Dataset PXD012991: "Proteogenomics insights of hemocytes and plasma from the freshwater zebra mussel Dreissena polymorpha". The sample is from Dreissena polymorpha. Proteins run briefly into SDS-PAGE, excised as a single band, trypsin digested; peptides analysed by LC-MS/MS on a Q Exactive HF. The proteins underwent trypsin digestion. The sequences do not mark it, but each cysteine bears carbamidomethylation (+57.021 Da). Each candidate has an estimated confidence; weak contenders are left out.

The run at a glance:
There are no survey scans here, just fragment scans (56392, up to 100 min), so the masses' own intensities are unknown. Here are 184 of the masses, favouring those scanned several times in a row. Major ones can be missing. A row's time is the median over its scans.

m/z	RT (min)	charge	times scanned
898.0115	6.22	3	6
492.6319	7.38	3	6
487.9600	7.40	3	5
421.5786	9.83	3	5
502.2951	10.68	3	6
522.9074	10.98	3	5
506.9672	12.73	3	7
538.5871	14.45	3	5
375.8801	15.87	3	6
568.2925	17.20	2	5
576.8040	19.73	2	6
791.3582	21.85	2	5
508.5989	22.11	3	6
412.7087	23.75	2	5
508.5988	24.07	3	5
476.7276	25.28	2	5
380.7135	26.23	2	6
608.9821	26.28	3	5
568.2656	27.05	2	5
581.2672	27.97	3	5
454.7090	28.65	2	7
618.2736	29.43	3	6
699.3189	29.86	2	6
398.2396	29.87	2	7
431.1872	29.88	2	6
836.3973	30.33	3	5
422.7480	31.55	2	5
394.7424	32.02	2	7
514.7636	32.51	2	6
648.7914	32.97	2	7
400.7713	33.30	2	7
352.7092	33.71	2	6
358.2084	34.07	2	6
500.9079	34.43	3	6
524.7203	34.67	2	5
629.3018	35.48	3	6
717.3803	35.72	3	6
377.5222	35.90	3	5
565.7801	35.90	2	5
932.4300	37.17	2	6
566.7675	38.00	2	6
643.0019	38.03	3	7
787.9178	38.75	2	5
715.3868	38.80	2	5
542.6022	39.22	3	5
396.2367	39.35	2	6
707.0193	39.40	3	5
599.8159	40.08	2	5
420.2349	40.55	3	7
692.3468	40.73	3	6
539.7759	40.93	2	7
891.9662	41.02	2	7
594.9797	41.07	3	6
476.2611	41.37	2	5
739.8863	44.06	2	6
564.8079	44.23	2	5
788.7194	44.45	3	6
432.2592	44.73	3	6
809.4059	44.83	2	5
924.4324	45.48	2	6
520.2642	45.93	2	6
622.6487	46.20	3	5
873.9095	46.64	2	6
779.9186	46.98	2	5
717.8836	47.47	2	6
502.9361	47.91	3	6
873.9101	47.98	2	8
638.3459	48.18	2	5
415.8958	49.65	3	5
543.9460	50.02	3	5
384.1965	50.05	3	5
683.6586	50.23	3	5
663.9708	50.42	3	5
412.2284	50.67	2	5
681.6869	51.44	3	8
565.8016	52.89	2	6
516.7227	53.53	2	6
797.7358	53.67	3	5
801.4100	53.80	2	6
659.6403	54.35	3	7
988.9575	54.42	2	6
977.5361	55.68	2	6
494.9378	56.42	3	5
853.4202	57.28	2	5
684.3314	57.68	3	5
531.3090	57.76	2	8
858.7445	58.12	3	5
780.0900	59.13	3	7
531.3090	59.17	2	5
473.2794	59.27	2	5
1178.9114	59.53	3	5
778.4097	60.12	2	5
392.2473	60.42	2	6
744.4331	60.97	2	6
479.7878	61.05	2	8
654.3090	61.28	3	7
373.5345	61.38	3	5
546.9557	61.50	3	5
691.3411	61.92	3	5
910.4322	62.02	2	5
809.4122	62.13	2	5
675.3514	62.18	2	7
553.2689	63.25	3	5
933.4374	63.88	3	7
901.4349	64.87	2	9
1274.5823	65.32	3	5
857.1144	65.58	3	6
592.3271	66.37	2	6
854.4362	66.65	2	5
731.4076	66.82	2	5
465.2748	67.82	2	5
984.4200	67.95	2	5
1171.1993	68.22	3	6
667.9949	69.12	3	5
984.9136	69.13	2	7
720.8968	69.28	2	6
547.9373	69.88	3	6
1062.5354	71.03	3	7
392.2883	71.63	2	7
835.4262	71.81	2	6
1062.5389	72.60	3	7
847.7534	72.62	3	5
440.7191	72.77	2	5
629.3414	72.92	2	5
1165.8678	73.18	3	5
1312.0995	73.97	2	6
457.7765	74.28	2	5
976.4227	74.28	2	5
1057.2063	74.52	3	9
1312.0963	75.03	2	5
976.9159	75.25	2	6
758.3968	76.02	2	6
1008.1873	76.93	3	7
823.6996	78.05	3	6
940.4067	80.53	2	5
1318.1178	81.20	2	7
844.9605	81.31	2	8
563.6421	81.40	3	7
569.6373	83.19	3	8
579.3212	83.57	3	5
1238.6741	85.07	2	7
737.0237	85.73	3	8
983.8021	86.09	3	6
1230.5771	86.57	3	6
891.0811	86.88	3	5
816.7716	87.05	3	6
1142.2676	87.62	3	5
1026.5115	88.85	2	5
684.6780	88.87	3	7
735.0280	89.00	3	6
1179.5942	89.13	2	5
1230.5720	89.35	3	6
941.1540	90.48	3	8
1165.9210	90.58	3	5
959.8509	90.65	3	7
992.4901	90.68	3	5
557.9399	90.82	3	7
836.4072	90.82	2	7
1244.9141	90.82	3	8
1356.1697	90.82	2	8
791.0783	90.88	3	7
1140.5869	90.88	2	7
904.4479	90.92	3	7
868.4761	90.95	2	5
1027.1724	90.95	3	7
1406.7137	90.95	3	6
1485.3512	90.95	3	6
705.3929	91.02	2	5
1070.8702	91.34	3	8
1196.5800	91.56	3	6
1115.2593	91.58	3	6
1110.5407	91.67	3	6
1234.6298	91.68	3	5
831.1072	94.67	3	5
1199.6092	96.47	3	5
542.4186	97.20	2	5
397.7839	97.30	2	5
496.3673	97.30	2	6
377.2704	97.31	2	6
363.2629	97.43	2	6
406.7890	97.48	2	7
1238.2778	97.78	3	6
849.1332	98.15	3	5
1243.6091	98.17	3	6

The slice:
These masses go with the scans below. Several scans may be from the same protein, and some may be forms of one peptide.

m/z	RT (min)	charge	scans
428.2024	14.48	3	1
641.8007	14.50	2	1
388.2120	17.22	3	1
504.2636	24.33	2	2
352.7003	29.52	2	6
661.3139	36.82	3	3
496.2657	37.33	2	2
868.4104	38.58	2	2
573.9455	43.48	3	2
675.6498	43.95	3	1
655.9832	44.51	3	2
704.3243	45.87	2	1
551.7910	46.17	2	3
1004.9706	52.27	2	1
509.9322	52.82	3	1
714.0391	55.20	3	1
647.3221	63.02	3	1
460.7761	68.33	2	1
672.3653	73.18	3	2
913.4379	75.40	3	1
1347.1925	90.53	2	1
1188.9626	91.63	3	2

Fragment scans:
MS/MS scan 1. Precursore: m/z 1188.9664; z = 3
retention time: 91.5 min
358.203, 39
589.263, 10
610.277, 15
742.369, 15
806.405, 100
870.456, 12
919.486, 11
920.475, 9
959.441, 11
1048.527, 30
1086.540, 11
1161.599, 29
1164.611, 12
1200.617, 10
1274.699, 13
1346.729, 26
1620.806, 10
Fragment annotation: 806.405: y7+, 1048.527: y9+, 1161.599: y10+, 610.277: y5+, 742.369: b6+, 1274.699: y11+, 870.456: b7+, 919.486: y8+, 1086.540: b9+, 589.263: int. PVNYD
What it could be:
  DLRDELKSEISGNFLNLCLALLEIPVNYDAK isolated at M+2 - more likely than not
  DLRDELKSEISGNFLN[Deamidated]LCLALLEIPVNYDAK isolated at M+1 - less likely
  DLRDELKSEISGN[Deamidated]FLNLCLALLEIPVNYDAK isolated at M+1 - less likely

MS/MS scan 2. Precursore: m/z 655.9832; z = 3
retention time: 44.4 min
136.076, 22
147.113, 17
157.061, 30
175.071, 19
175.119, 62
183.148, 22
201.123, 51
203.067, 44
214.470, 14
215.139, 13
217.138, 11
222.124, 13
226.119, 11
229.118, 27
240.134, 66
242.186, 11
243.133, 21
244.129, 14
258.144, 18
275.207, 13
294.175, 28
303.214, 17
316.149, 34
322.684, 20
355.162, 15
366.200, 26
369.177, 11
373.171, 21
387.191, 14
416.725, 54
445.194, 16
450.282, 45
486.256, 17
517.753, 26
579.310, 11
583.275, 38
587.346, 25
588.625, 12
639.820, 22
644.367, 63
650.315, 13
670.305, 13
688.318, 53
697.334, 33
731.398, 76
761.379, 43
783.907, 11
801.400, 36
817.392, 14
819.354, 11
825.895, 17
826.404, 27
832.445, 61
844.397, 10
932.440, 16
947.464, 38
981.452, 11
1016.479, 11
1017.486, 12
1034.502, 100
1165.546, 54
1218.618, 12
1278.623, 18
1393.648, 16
Fragment annotation: 1034.502: y9+, 731.398: y6+, 240.134: int. EK-H2O, 644.367: y5+, 175.119: y1+, 832.445: y7+, 1165.546: y10+, 416.725: y7++, 688.318: b6+, 201.123: int. DI-CO, 450.282: y3+, 203.067: b2+, 761.379: y13++, 947.464: y8+, 583.275: y10++, 801.400: b7+, 316.149: b3+, 697.334: y12++, 294.175: y4++, 229.118: int. DI, 517.753: y9++, 366.200: y6++, 587.346: y4+, 639.820: y11++, 373.171: int. EKD, 243.133: int. IE, 322.684: y5++, 175.071: a2+, 258.144: int. EK, 1278.623: y11+, 825.895: y14++, 303.214: y2+, 486.256: int. DIEK, 932.440: b8+, 1393.648: y12+, 445.194: b4+, 355.162: int. EKD-H2O, 817.392: y14-NH3++, 244.129: int. KD, 215.139: int. IE-CO, 650.315: parent-NH3+++, 670.305: b6-H2O+, 1017.486: y9-NH3+, 1016.479: y9-H2O+
What it could be:
  SDIEKDIMSDTSGHFKR - almost certain

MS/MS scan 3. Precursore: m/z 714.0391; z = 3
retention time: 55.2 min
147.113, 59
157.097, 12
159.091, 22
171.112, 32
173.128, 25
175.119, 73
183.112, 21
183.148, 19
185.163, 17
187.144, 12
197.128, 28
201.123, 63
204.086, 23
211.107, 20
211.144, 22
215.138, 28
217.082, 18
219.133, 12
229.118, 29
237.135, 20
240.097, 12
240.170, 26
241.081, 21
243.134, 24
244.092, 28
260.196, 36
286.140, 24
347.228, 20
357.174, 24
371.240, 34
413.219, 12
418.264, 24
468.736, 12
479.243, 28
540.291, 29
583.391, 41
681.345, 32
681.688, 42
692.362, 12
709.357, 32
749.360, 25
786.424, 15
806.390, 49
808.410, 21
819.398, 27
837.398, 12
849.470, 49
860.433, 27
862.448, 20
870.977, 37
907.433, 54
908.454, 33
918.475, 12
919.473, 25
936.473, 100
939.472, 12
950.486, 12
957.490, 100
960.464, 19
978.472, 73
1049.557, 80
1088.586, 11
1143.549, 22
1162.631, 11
Fragment annotation: 936.473: b9+, 1049.557: b10+, 978.472: y10+, 201.123: y4-NH3++, 147.113: y1+, 907.433: y9+, 806.390: y8+, 260.196: y2+, 540.291: b5+, 860.433: y17-H2O++, 749.360: y7+, 418.264: y4+, 808.410: b8+, 347.228: y3+, 960.464: y10-H2O+, 468.736: b9++, 157.097: b2+, 1162.631: b11+
What it could be:
  VGVFHPNGQLIATGSEDASIK - almost certain

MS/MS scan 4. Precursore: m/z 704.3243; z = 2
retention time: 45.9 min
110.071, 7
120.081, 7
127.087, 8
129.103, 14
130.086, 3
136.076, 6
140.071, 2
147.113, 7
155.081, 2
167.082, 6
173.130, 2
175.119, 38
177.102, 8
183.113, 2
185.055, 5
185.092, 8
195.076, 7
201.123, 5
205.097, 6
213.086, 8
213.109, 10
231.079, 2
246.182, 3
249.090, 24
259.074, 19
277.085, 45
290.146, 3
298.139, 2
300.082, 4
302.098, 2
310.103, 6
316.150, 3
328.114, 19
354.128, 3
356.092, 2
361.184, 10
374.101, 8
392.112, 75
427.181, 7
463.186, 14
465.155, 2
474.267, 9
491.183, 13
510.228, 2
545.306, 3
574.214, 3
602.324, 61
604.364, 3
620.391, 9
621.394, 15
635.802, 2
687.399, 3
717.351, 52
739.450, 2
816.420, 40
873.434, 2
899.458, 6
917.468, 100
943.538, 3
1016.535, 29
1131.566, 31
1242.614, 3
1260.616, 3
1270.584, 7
Fragment annotation: 917.468: y9+, 392.112: b3+, 602.324: y6+, 717.351: y7+, 277.085: b2+, 816.420: y8+, 175.119: y1+, 1131.566: y11+, 1016.535: y10+, 249.090: a2+, 259.074: b2-H2O+, 328.114: b3-CH4SO+, 463.186: a4+, 491.183: b4+, 361.184: y3+, 474.267: y4+, 374.101: b3-H2O+, 213.086: b2-CH4SO+, 427.181: b4-CH4SO+, 899.458: y9-H2O+, 201.123: int. VT, 316.150: int. DVT, 574.214: b5-H2O+, 1260.616: y12+, 545.306: y5+, 290.146: y2+, 298.139: int. DVT-H2O, 173.130: int. VT-CO, 183.113: int. VT-H2O
What it could be:
  M[Oxidation]EDVTVDGALADR - almost certain

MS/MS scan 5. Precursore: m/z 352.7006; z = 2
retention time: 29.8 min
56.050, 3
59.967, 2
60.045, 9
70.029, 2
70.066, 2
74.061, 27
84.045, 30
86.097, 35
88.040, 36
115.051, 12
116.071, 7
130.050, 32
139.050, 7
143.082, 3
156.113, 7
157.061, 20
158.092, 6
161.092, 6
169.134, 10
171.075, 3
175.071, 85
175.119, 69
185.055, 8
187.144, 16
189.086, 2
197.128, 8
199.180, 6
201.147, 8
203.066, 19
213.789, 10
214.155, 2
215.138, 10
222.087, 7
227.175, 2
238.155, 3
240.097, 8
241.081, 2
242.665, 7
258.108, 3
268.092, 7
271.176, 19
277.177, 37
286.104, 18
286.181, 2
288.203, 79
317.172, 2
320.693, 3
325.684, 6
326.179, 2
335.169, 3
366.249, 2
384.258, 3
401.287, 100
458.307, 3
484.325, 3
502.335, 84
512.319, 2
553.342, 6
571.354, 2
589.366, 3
Fragment annotation: -
What it could be: no reliable match

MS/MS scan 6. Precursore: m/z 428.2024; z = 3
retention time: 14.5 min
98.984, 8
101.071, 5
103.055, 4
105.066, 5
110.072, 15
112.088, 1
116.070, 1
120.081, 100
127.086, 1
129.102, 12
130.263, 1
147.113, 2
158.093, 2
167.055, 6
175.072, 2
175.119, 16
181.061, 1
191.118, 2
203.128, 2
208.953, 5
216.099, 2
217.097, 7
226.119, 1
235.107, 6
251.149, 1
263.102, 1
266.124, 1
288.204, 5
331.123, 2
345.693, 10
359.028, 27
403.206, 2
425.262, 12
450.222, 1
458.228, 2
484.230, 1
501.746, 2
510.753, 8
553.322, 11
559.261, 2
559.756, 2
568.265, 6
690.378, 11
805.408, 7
Fragment annotation: 120.081: imm(F), 175.119: y1+, 110.072: imm(H), 425.262: y3+, 553.322: y4+, 690.378: y5+, 345.693: y5++, 510.753: y8++, 805.408: y6+, 568.265: y9++, 235.107: a2+, 101.071: imm(Q), 288.204: y2+, 559.756: y9-NH3++, 559.261: y9-H2O++, 501.746: y8-H2O++, 403.206: y6++, 158.093: y1-NH3+, 331.123: int. DSQ, 458.228: y7-H2O++, 216.099: int. SQ, 266.124: int. HQ, 251.149: int. HL, 263.102: b2+, 112.088: imm(R-NH3)
What it could be:
  FDSQDHQHLR - almost certain

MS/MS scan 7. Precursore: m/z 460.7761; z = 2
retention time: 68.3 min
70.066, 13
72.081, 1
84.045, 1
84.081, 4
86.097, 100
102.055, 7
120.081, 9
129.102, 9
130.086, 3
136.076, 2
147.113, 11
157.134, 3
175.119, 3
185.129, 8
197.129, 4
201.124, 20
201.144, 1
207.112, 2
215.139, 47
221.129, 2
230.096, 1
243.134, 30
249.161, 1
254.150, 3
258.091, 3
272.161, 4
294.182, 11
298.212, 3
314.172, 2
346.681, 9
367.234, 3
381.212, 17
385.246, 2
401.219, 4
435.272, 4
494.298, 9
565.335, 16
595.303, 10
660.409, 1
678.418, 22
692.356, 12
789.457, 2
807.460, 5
Fragment annotation: 86.097: imm(L/I), 215.139: a2+, 243.134: b2+, 678.418: y6+, 201.124: int. LS, 381.212: y3+, 565.335: y5+, 294.182: y2+, 147.113: y1+, 494.298: y4+, 120.081: imm(F), 129.102: y1-H2O+, 185.129: int. IA, 102.055: imm(E), 807.460: y7+, 84.081: imm(K-NH3), 272.161: int. ALS, 157.134: int. IA-CO, 254.150: int. ALS-H2O, 130.086: y1-NH3+, 298.212: int. IAL, 385.246: int. IALS, 314.172: int. EIA, 789.457: y7-H2O+, 660.409: y6-H2O+, 84.045: imm(E-H2O)
What it could be:
  LEIALSFK - almost certain

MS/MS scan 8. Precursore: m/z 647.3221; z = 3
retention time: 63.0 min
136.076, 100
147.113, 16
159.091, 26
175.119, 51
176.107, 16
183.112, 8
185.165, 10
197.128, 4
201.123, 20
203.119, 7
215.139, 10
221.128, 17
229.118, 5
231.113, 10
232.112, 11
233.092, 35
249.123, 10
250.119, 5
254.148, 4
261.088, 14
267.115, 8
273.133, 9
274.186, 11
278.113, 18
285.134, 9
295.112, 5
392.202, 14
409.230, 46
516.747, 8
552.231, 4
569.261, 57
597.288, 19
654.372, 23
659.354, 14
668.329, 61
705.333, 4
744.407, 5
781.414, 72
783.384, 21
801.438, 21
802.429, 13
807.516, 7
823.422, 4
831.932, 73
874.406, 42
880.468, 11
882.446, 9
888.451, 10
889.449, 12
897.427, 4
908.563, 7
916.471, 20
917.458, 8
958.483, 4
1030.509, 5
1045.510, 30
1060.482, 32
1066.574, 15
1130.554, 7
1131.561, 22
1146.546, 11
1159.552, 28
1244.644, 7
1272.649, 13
Fragment annotation: 136.076: imm(Y), 831.932: y13++, 781.414: y6+, 668.329: y5+, 569.261: y4+, 175.119: y1+, 409.230: y3+, 874.406: b7+, 1060.482: b8+, 1159.552: b9+, 159.091: imm(W), 1131.561: a9+, 278.113: b2+, 392.202: y3-NH3+, 261.088: b2-NH3+, 285.134: y4++, 250.119: a2+, 823.422: y13-NH3++, 552.231: y4-NH3+
What it could be:
  YNPLRDDWVLVCPHR - almost certain

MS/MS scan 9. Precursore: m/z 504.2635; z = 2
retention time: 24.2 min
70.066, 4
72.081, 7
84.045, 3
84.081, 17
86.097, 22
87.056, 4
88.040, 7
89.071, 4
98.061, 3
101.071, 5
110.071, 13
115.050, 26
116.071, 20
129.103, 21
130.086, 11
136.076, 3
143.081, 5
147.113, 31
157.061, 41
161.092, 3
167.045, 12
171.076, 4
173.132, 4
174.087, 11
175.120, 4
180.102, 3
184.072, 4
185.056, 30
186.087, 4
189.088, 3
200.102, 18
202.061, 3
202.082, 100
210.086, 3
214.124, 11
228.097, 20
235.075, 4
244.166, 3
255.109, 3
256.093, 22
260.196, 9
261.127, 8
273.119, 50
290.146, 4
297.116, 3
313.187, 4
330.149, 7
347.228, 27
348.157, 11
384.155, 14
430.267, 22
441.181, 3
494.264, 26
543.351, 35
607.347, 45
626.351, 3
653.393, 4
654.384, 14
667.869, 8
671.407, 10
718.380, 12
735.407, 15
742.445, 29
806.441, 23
Fragment annotation: 202.082: b2+, 273.119: b3+, 607.347: y5+, 543.351: y5-CH4SO+, 147.113: y1+, 185.056: b2-NH3+, 742.445: y7-CH4SO+, 347.228: y3+, 494.264: y4+, 806.441: y7+, 430.267: y4-CH4SO+, 86.097: imm(L/I), 256.093: b3-NH3+, 129.103: y1-H2O+, 200.102: int. AQ, 84.081: imm(K-NH3), 735.407: y6+, 384.155: b4-NH3+, 718.380: y6-NH3+, 174.087: a2+, 348.157: int. IM[Oxidation]S, 130.086: y1-NH3+, 671.407: y6-CH4SO+, 260.196: y2+, 261.127: int. IM[Oxidation], 330.149: int. IM[Oxidation]S-H2O, 101.071: imm(Q), 235.075: int. M[Oxidation]S, 87.056: imm(N), 184.072: b2-H2O+, 313.187: int. AQI, 186.087: int. NA, 84.045: imm(Q-NH3), 255.109: b3-H2O+
What it could be:
  SNAQIM[Oxidation]SIK - almost certain

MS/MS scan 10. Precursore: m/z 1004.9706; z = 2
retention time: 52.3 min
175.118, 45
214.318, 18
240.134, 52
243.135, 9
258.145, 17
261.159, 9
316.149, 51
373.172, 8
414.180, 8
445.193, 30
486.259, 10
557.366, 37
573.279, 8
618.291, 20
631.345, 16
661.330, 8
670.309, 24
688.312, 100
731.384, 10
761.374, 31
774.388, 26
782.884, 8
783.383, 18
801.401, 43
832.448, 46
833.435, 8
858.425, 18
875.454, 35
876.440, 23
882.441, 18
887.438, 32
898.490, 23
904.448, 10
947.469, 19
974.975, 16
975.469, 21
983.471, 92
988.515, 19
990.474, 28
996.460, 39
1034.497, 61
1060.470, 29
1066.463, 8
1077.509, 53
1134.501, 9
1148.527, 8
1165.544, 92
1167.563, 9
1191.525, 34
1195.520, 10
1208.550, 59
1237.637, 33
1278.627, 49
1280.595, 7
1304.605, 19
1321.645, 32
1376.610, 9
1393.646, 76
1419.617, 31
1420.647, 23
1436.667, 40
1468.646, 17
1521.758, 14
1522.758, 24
Compared with scan 2, this peptide measures about 43.00 Da heavier. Recurring here: that scan's b3+, b4+, b6+, b7+ and y1+. Shifted by that mass: scan 2's y6+ to 774.388, y7+ to 875.454, y8+ to 990.474, y9+ to 1077.509, y10+ to 1208.550.
Fragment annotation: 688.312: b6+, 1208.550: y10+, 1077.509: y9+, 240.134: int. EK-H2O, 316.149: b3+, 175.118: y1+, 801.401: b7+, 1436.667: y12+, 996.460: parent-NH3++, 875.454: y7+, 1191.525: y10-NH3+, 1321.645: y11+, 1419.617: y12-NH3+, 445.193: b4+, 1060.470: y9-NH3+, 990.474: y8+, 774.388: y6+, 670.309: b6-H2O+, 1304.605: y11-NH3+, 858.425: y7-NH3+, 783.383: b7-H2O+, 258.145: int. EK, 486.259: int. DIEK, 1134.501: b10+, 243.135: int. IE, 573.279: b5+, 661.330: y11++, 782.884: y13++, 373.172: int. EKD
What it could be:
  SDIEKDIMSDTSGHFK[Carbamyl]R - highly likely

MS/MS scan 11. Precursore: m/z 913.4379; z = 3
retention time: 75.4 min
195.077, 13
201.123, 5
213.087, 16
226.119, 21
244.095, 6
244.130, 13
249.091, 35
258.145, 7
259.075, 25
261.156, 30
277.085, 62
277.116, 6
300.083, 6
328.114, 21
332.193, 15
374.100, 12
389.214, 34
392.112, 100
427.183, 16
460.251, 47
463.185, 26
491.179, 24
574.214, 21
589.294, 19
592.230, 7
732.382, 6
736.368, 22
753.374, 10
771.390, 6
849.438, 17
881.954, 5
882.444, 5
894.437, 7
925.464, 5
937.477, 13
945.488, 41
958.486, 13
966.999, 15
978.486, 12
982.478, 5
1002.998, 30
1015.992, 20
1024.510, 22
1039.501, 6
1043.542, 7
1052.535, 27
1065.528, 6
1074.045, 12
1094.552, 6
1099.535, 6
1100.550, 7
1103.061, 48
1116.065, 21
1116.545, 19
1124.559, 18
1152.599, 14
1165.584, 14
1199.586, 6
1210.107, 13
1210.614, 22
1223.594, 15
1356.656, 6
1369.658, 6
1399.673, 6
Relative to scan 4, this peptide measures about 1330.66 Da heavier. Recurring here: that scan's b2+, b3+ and b4+.
Fragment annotation: 392.112: b3+, 277.085: b2+, 460.251: y5+, 249.091: a2+, 389.214: y4+, 261.156: y2+, 463.185: a4+, 259.075: b2-H2O+, 491.179: b4+, 736.368: y7+, 1024.510: y19++, 574.214: b5-H2O+, 1116.065: y21-NH3++, 328.114: b3-CH4SO+, 1015.992: y19-NH3++, 589.294: y6+, 1124.559: y21++, 849.438: y8+, 427.183: b4-CH4SO+, 213.087: b2-CH4SO+, 332.193: y3+, 966.999: y18++, 1165.584: y22-NH3++, 958.486: y18-NH3++, 244.130: y2-NH3+, 374.100: b3-H2O+, 978.486: y9+, 1074.045: y20++, 894.437: y16-NH3++, 592.230: b5+, 1369.658: parent++, 277.116: int. FE, 244.095: int. DGA, 1065.528: y20-NH3++, 201.123: int. VT
What it could be:
  M[Oxidation]EDVTVDGALADREAK[Carbamyl]ELFEAGANK - highly likely

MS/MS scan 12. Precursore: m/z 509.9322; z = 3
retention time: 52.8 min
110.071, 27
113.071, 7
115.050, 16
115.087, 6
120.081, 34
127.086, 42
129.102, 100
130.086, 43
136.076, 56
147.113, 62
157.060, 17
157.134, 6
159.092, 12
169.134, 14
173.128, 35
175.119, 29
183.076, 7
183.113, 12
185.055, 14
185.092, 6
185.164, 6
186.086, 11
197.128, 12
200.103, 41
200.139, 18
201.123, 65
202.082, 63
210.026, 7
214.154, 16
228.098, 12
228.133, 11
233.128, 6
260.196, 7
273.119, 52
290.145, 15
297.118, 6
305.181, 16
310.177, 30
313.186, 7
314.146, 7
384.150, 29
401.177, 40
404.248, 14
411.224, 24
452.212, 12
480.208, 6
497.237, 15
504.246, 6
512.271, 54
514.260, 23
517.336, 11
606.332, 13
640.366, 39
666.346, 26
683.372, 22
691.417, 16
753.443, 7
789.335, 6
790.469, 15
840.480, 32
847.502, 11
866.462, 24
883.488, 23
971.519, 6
Compared with scan 9, the neutral mass is about 520.26 Da heavier. The peaks in common include scan 9's b2+, b3+ and y1+.
Fragment annotation: 129.102: y1-H2O+, 201.123: int. SI, 202.082: b2+, 147.113: y1+, 136.076: imm(Y), 512.271: y4+, 273.119: b3+, 130.086: y1-NH3+, 200.103: int. AQ, 401.177: b4+, 173.128: int. SI-CO, 310.177: y2+, 384.150: b4-NH3+, 666.346: y5-NH3+, 411.224: y3+, 866.462: y7-NH3+, 883.488: y7+, 514.260: b5+, 683.372: y5+, 497.237: b5-NH3+, 185.055: b2-NH3+, 183.113: int. SI-H2O, 186.086: int. NA, 314.146: int. NAQ, 313.186: int. AQI
What it could be:
  SNAQIMSIK[Carbamyl]TTYK - highly likely

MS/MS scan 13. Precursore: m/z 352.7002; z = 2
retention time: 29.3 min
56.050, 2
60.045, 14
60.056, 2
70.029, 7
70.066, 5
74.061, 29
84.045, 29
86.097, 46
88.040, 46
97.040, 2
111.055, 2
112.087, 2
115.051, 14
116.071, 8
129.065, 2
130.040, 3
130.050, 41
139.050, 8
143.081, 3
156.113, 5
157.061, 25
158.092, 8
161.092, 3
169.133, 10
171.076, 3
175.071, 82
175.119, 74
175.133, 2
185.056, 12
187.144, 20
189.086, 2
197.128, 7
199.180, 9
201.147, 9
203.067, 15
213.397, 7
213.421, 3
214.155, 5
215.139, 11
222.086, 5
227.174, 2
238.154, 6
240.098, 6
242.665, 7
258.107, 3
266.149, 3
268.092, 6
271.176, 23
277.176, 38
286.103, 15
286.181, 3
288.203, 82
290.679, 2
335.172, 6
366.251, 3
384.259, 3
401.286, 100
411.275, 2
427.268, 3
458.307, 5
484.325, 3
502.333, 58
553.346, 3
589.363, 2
Fragment annotation: -
What it could be: unidentified

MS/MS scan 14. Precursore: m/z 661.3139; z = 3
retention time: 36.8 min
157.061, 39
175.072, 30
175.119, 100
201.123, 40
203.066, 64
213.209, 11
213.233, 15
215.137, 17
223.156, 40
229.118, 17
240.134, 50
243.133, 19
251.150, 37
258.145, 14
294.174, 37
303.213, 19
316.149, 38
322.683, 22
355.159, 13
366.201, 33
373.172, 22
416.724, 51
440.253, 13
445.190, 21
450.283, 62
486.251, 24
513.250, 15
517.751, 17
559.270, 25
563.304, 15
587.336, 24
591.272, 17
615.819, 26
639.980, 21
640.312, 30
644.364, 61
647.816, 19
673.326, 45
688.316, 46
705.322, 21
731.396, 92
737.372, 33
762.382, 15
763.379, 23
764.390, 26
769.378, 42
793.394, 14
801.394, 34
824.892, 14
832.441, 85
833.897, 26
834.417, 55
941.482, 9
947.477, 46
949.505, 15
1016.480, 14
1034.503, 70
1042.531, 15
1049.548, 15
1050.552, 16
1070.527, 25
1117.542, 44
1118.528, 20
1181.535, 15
Compared with scan 2, the neutral mass is about 15.99 Da heavier. The peaks in common include that scan's y5++, y6+, y6++, y7+, y7++, y8+, y9+ and y9++. Moved by the same mass, divided by the ion's charge: scan 2's y10+ to 1181.535, y10++ to 591.272, y11++ to 647.816, y12++ to 705.322, y13++ to 769.378.
Fragment annotation: 175.119: y1+, 731.396: y6+, 832.441: y7+, 1034.503: y9+, 203.066: b2+, 450.283: y3+, 644.364: y5+, 416.724: y7++, 240.134: int. EK-H2O, 688.316: b6+, 947.477: y8+, 673.326: y12-CH4SO++, 1117.542: y10-CH4SO+, 769.378: y13++, 201.123: int. DI-CO, 316.149: b3+, 294.174: y4++, 801.394: b7+, 737.372: y13-CH4SO++, 366.201: y6++, 175.072: a2+, 640.312: parent-CH4SO+++ isotope, 615.819: y11-CH4SO++, 833.897: y14++, 559.270: y10-CH4SO++, 587.336: y4+, 322.683: y5++, 373.172: int. EKD, 639.980: parent-CH4SO+++, 445.190: b4+, 705.322: y12++, 647.816: y11++, 303.213: y2+, 243.133: int. IE, 517.751: y9++, 591.272: y10++, 229.118: int. DI, 215.137: int. IE-CO, 1181.535: y10+, 824.892: y14-H2O++, 1016.480: y9-H2O+, 258.145: int. EK, 355.159: int. EKD-H2O
What it could be:
  SDIEKDIM[Oxidation]SDTSGHFKR - almost certain

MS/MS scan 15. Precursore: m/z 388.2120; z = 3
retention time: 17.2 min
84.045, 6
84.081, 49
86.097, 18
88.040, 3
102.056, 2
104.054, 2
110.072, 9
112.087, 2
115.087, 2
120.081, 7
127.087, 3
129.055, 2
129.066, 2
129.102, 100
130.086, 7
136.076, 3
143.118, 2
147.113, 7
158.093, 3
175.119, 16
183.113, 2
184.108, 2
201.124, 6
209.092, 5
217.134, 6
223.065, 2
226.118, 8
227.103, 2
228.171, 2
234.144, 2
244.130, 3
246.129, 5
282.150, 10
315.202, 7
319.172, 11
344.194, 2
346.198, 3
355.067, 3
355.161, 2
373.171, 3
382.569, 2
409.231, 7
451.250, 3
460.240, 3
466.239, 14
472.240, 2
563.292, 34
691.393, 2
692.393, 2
Fragment annotation: 84.081: imm(K-NH3), 563.292: y5+, 175.119: y1+, 466.239: y4+, 319.172: y3+, 282.150: y5++, 226.118: b2-H2O+, 120.081: imm(F), 84.045: imm(E-H2O), 346.198: y6++, 244.130: b2+, 88.040: a1+, 451.250: y8-H2O++, 158.093: y1-NH3+, 373.171: b3+, 472.240: b4+, 112.087: imm(R-NH3), 102.056: imm(E), 355.161: b3-H2O+, 227.103: b2-NH3+, 691.393: y6+
What it could be:
  DKEVKPFSGR - almost certain

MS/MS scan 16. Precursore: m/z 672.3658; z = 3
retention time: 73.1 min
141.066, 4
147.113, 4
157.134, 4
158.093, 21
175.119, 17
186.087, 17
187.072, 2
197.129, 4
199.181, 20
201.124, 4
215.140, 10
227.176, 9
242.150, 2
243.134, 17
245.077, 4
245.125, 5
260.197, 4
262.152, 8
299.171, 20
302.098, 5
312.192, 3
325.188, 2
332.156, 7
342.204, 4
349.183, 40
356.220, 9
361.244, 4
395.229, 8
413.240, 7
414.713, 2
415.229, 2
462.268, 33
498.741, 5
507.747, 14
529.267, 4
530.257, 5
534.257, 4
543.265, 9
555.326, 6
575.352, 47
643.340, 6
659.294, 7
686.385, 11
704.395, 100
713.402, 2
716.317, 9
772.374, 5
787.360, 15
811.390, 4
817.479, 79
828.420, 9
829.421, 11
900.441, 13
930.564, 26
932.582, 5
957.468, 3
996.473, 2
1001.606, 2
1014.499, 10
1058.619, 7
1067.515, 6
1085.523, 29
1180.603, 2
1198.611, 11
Fragment annotation: 704.395: y6+, 817.479: y7+, 575.352: y5+, 349.183: y3+, 462.268: y4+, 1085.523: b12+, 930.564: y8+, 158.093: a2+, 199.181: int. LI-CO, 299.171: b3+, 243.134: int. IE, 186.087: b2+, 175.119: y1+, 507.747: b11++, 686.385: y6-H2O+, 1198.611: b13+, 215.140: int. IE-CO, 227.176: int. LI, 356.220: int. LIE, 828.420: b9+, 543.265: b12++, 262.152: y2+, 1058.619: y10+, 332.156: y3-NH3+, 1067.515: b12-H2O+, 643.340: y12-NH3++, 555.326: b6+, 245.125: y2-NH3+, 302.098: int. DEG, 498.741: b11-H2O++, 201.124: int. LS, 534.257: b12-H2O++, 811.390: b9-NH3+, 245.077: int. DE, 957.468: b10+, 1001.606: y9+, 414.713: b9++, 1180.603: b13-H2O+, 187.072: int. EG, 713.402: b8+, 996.473: b11-H2O+, 242.150: int. GAL
What it could be:
  NAIKGAGTDEGALIEILSSR - almost certain

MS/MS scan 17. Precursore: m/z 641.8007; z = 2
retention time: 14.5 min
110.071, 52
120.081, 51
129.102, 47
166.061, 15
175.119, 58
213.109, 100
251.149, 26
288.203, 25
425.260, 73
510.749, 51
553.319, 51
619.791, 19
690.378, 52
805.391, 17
Same neutral mass as scan 6, at another charge and at about the same time. The peaks in common include that scan's y1+, y2+, y3+, y4+, y5+ and y8++.
Fragment annotation: 425.260: y3+, 175.119: y1+, 110.071: imm(H), 690.378: y5+, 553.319: y4+, 510.749: y8++, 120.081: imm(F), 251.149: int. HL, 288.203: y2+
What it could be:
  FDSQDHQHLR - almost certain

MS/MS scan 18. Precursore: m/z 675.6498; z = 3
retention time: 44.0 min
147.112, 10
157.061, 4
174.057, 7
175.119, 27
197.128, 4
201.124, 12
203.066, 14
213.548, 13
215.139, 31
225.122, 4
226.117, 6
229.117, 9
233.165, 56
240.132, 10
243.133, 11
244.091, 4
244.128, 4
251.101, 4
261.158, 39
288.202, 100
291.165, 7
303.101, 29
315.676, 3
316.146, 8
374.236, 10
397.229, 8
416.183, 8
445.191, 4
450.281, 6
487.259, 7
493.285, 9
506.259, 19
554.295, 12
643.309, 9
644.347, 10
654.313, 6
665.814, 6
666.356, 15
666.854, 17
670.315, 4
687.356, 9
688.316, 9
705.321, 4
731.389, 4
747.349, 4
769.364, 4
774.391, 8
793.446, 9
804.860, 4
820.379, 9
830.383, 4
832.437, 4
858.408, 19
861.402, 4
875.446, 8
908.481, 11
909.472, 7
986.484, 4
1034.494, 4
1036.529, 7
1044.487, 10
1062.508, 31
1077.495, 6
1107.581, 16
Against scan 10, the neutral mass is about 16.00 Da heavier. Shared peaks include scan 10's b3+, b4+, b6+, y1+, y6+, y7+ and y9+.
Fragment annotation: 175.119: y1+, 858.408: y7-NH3+, 203.066: b2+, 493.285: y3+, 687.356: y5+, 688.316: b6+, 774.391: y6+, 316.146: b3+, 875.446: y7+, 654.313: parent-CH4SO+++, 1077.495: y9+, 445.191: b4+, 315.676: y4++
What it could be:
  SDIEKDIM[Oxidation]SDTSGHFK[Carbamyl]R - highly likely

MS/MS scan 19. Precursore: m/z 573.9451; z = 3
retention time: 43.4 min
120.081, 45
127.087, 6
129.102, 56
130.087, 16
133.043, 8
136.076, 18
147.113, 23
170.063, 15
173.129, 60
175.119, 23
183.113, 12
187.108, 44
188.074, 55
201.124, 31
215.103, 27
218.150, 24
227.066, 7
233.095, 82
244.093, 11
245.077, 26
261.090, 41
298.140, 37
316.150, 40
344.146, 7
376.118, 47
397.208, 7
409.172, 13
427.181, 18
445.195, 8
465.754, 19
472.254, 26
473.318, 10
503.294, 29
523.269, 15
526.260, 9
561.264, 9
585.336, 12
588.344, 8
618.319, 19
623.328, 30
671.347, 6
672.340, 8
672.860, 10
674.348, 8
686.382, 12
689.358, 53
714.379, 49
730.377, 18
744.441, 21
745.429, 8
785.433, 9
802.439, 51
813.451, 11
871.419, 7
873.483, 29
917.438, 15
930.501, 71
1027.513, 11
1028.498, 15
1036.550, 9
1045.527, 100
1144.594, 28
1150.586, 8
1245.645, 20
Fragment annotation: 1045.527: y10+, 233.095: a2+, 930.501: y9+, 129.102: y1-H2O+, 689.358: y6+, 802.439: y7+, 376.118: b3+, 187.108: int. DV-CO, 261.090: b2+, 316.150: int. DVT, 298.140: int. DVT-H2O, 201.124: y2-NH3+, 623.328: y12++, 873.483: y8+, 503.294: y4+, 1144.594: y11+, 215.103: int. DV, 245.077: int. ED, 218.150: y2+, 147.113: y1+, 1245.645: y12+, 465.754: y9++, 618.319: y5+, 730.377: y14++, 130.087: y1-NH3+, 523.269: y10++, 1028.498: y10-NH3+, 1027.513: y10-H2O+, 244.093: int. DGA, 672.860: y13++, 445.195: int. EDVT, 344.146: int. EDV, 227.066: int. ED-H2O, 671.347: y6-H2O+
What it could be:
  MEDVTVDGALADREAK - almost certain

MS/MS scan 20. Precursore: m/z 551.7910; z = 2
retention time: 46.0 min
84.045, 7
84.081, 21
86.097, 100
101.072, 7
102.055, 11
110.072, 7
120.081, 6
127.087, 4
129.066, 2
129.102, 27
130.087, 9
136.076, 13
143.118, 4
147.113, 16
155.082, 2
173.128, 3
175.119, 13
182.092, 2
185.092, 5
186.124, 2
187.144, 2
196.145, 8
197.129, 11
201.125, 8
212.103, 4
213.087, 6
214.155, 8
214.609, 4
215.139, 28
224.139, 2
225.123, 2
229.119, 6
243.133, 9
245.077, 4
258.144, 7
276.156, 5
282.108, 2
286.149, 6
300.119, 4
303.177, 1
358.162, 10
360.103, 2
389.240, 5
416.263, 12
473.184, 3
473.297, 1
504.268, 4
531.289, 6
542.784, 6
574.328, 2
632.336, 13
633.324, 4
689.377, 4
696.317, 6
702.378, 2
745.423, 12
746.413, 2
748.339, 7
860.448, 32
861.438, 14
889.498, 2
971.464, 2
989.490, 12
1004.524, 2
Fragment annotation: 86.097: imm(L/I), 860.448: y7+, 215.139: a2+, 632.336: y5+, 175.119: y1+, 745.423: y6+, 989.490: y8+, 416.263: y3+, 102.055: imm(E), 358.162: b3+, 243.133: b2+, 201.125: int. DL-CO, 84.045: imm(E-H2O), 101.072: imm(Q), 542.784: parent-H2O++, 531.289: y4+, 229.119: int. DL, 286.149: y2-NH3+, 245.077: int. ED, 225.123: b2-H2O+, 303.177: y2+
What it could be:
  IEDLTDIQR - almost certain

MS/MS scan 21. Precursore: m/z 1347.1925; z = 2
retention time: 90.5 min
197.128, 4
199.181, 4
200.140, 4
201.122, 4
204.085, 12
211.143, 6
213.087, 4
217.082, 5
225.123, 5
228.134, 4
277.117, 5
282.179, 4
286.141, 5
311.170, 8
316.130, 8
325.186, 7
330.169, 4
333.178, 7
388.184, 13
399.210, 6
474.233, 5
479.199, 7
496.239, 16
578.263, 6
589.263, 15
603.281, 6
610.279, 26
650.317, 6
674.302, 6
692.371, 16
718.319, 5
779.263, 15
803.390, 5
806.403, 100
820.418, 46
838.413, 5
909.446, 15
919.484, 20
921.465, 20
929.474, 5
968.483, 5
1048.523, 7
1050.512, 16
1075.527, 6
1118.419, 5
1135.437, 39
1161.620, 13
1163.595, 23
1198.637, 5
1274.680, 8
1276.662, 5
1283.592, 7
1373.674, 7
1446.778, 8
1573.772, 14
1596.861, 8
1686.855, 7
Fragment annotation: 806.403: y7+, 610.279: y5+, 919.484: y8+, 496.239: y4+, 589.263: int. PVNYD, 1161.620: y10+, 1274.680: y11+, 311.170: int. PVN, 1048.523: y9+, 333.178: y3+, 1075.527: b10+, 474.233: int. PVNY, 217.082: b2+, 200.140: y2-H2O+, 201.122: y2-NH3+, 330.169: b3+
What it could be:
  SEISGNFLNLCLALLEIPVNYDAK - highly likely

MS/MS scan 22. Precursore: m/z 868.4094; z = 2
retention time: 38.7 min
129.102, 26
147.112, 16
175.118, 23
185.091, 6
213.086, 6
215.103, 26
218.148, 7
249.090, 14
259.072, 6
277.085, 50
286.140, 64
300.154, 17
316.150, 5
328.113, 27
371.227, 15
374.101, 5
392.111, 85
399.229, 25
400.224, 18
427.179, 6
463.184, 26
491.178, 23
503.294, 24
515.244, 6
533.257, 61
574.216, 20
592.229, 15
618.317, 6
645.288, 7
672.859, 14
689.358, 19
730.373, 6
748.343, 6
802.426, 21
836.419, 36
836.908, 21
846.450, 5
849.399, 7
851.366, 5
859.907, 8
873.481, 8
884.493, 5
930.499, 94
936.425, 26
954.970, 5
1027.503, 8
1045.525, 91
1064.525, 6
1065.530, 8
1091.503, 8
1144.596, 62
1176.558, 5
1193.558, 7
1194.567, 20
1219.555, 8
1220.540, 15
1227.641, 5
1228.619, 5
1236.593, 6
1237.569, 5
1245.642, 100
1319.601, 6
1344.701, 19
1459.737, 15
Relative to scan 19, the neutral mass is about 15.99 Da heavier. The peaks in common include scan 19's y6+, y8+, y9+, y10+, y11+, y12+, y13++ and y14++. Shifted by that mass: that scan's b2+ to 277.085, b3+ to 392.111.
Fragment annotation: 1245.642: y12+, 930.499: y9+, 1045.525: y10+, 392.111: b3+, 1144.596: y11+, 277.085: b2+, 328.113: b3-CH4SO+, 215.103: int. DV, 463.184: a4+, 129.102: y1-H2O+, 503.294: y4+, 491.178: b4+, 574.216: b5-H2O+, 1344.701: y13+, 689.358: y6+, 300.154: int. LAD, 147.112: y1+, 1459.737: y14+, 592.229: b5+, 672.859: y13++, 249.090: a2+, 1027.503: y10-H2O+, 859.907: parent-NH3++, 873.481: y8+, 218.148: y2+, 259.072: b2-H2O+, 427.179: b4-CH4SO+, 213.086: b2-CH4SO+, 618.317: y5+, 730.373: y14++, 1227.641: y12-H2O+, 316.150: int. DVT, 1228.619: y12-NH3+, 374.101: b3-H2O+
What it could be:
  M[Oxidation]EDVTVDGALADREAK - almost certain

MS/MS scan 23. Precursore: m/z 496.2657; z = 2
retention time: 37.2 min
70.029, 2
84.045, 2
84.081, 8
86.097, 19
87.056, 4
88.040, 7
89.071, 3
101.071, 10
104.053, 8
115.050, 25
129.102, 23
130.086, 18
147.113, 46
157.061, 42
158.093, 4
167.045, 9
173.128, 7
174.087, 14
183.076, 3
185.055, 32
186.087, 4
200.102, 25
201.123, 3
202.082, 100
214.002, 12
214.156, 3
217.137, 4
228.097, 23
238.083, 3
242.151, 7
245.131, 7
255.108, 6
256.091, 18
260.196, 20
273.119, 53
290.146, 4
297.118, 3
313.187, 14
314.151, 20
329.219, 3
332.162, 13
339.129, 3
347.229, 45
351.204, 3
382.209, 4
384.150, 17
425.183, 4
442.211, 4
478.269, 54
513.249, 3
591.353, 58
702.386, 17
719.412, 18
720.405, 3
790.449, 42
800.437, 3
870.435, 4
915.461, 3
Against scan 9, this peptide measures about 16.00 Da lighter. Recurring here: scan 9's b2+, b3+, y1+, y2+ and y3+. Shifted by that mass: scan 9's y4+ to 478.269, y5+ to 591.353, y6+ to 719.412, y7+ to 790.449.
Fragment annotation: 202.082: b2+, 591.353: y5+, 478.269: y4+, 273.119: b3+, 147.113: y1+, 347.229: y3+, 790.449: y7+, 185.055: b2-NH3+, 200.102: int. AQ, 129.102: y1-H2O+, 314.151: int. IMS-H2O, 260.196: y2+, 86.097: imm(L/I), 130.086: y1-NH3+, 719.412: y6+, 256.091: b3-NH3+, 384.150: b4-NH3+, 702.386: y6-NH3+, 174.087: a2+, 313.187: int. AQI, 332.162: int. IMS, 101.071: imm(Q), 104.053: imm(M), 84.081: imm(K-NH3), 173.128: int. SI-CO, 242.151: int. QI, 245.131: int. IM, 255.108: b3-H2O+, 87.056: imm(N), 217.137: int. IM-CO, 158.093: int. NA-CO, 186.087: int. NA, 214.156: int. QI-CO, 351.204: y6-H2O++, 201.123: int. SI, 329.219: y3-H2O+, 84.045: imm(Q-NH3)
What it could be:
  SNAQIMSIK - almost certain

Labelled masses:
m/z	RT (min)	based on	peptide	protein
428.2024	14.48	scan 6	FDSQDHQHLR	Galactose-1-phosphate uridylyltransferase (A0A9D4QNF8)
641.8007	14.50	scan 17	FDSQDHQHLR	Galactose-1-phosphate uridylyltransferase (A0A9D4QNF8)
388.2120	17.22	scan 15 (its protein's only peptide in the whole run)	DKEVKPFSGR	SCP domain-containing protein (A0A9D4FEU9) (rests on one peptide)
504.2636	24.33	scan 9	SNAQIM[Oxidation]SIK	Annexin (A0A9D4HQH4)
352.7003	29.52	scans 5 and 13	no label	-
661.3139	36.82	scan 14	SDIEKDIM[Oxidation]SDTSGHFKR	Annexin (A0A9D4HQH4)
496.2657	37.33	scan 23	SNAQIMSIK	Annexin (A0A9D4HQH4)
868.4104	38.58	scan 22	M[Oxidation]EDVTVDGALADREAK	Annexin (A0A9D4HQH4)
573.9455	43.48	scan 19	MEDVTVDGALADREAK	Annexin (A0A9D4HQH4)
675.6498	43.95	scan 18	SDIEKDIM[Oxidation]SDTSGHFK[Carbamyl]R	Annexin (A0A9D4HQH4)
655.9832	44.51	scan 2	SDIEKDIMSDTSGHFKR	Annexin (A0A9D4HQH4)
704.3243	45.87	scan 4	M[Oxidation]EDVTVDGALADR	Annexin (A0A9D4HQH4)
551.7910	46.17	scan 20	IEDLTDIQR	Galactose-1-phosphate uridylyltransferase (A0A9D4QNF8)
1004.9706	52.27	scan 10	SDIEKDIMSDTSGHFK[Carbamyl]R	Annexin (A0A9D4HQH4)
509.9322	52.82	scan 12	SNAQIMSIK[Carbamyl]TTYK	Annexin (A0A9D4HQH4)
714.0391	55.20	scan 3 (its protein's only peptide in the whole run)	VGVFHPNGQLIATGSEDASIK	Cleavage stimulation factor 50 kDa subunit (A0A9D4ENV2) (rests on one peptide)
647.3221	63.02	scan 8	YNPLRDDWVLVCPHR	Galactose-1-phosphate uridylyltransferase (A0A9D4QNF8)
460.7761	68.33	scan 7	LEIALSFK	Annexin (A0A9D4HQH4)
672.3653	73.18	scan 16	NAIKGAGTDEGALIEILSSR	Annexin (A0A9D4HQH4)
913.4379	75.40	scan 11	M[Oxidation]EDVTVDGALADREAK[Carbamyl]ELFEAGANK	Annexin (A0A9D4HQH4)
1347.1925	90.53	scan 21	SEISGNFLNLCLALLEIPVNYDAK	Annexin (A0A9D4HQH4)
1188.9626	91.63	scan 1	DLRDELKSEISGNFLNLCLALLEIPVNYDAK isolated at M+2 (uncertain)	Annexin (A0A9D4HQH4)

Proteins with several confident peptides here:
- Scans 1, 2, 4, 7, 9, 10, 11, 12, 14, 16, 18, 19, 21, 22 and 23: 10 peptides of Annexin (DPMN_055249, A0A9D4HQH4). These scans cover residues 51-58, 64-94, 98-130, 135-151 and 162-186 of its 319 residues.
- Scans 6, 8, 17 and 20: 3 peptides of Galactose-1-phosphate uridylyltransferase (DPMN_111030, A0A9D4QNF8). These scans cover residues 18-42 and 258-266 of its 373 residues.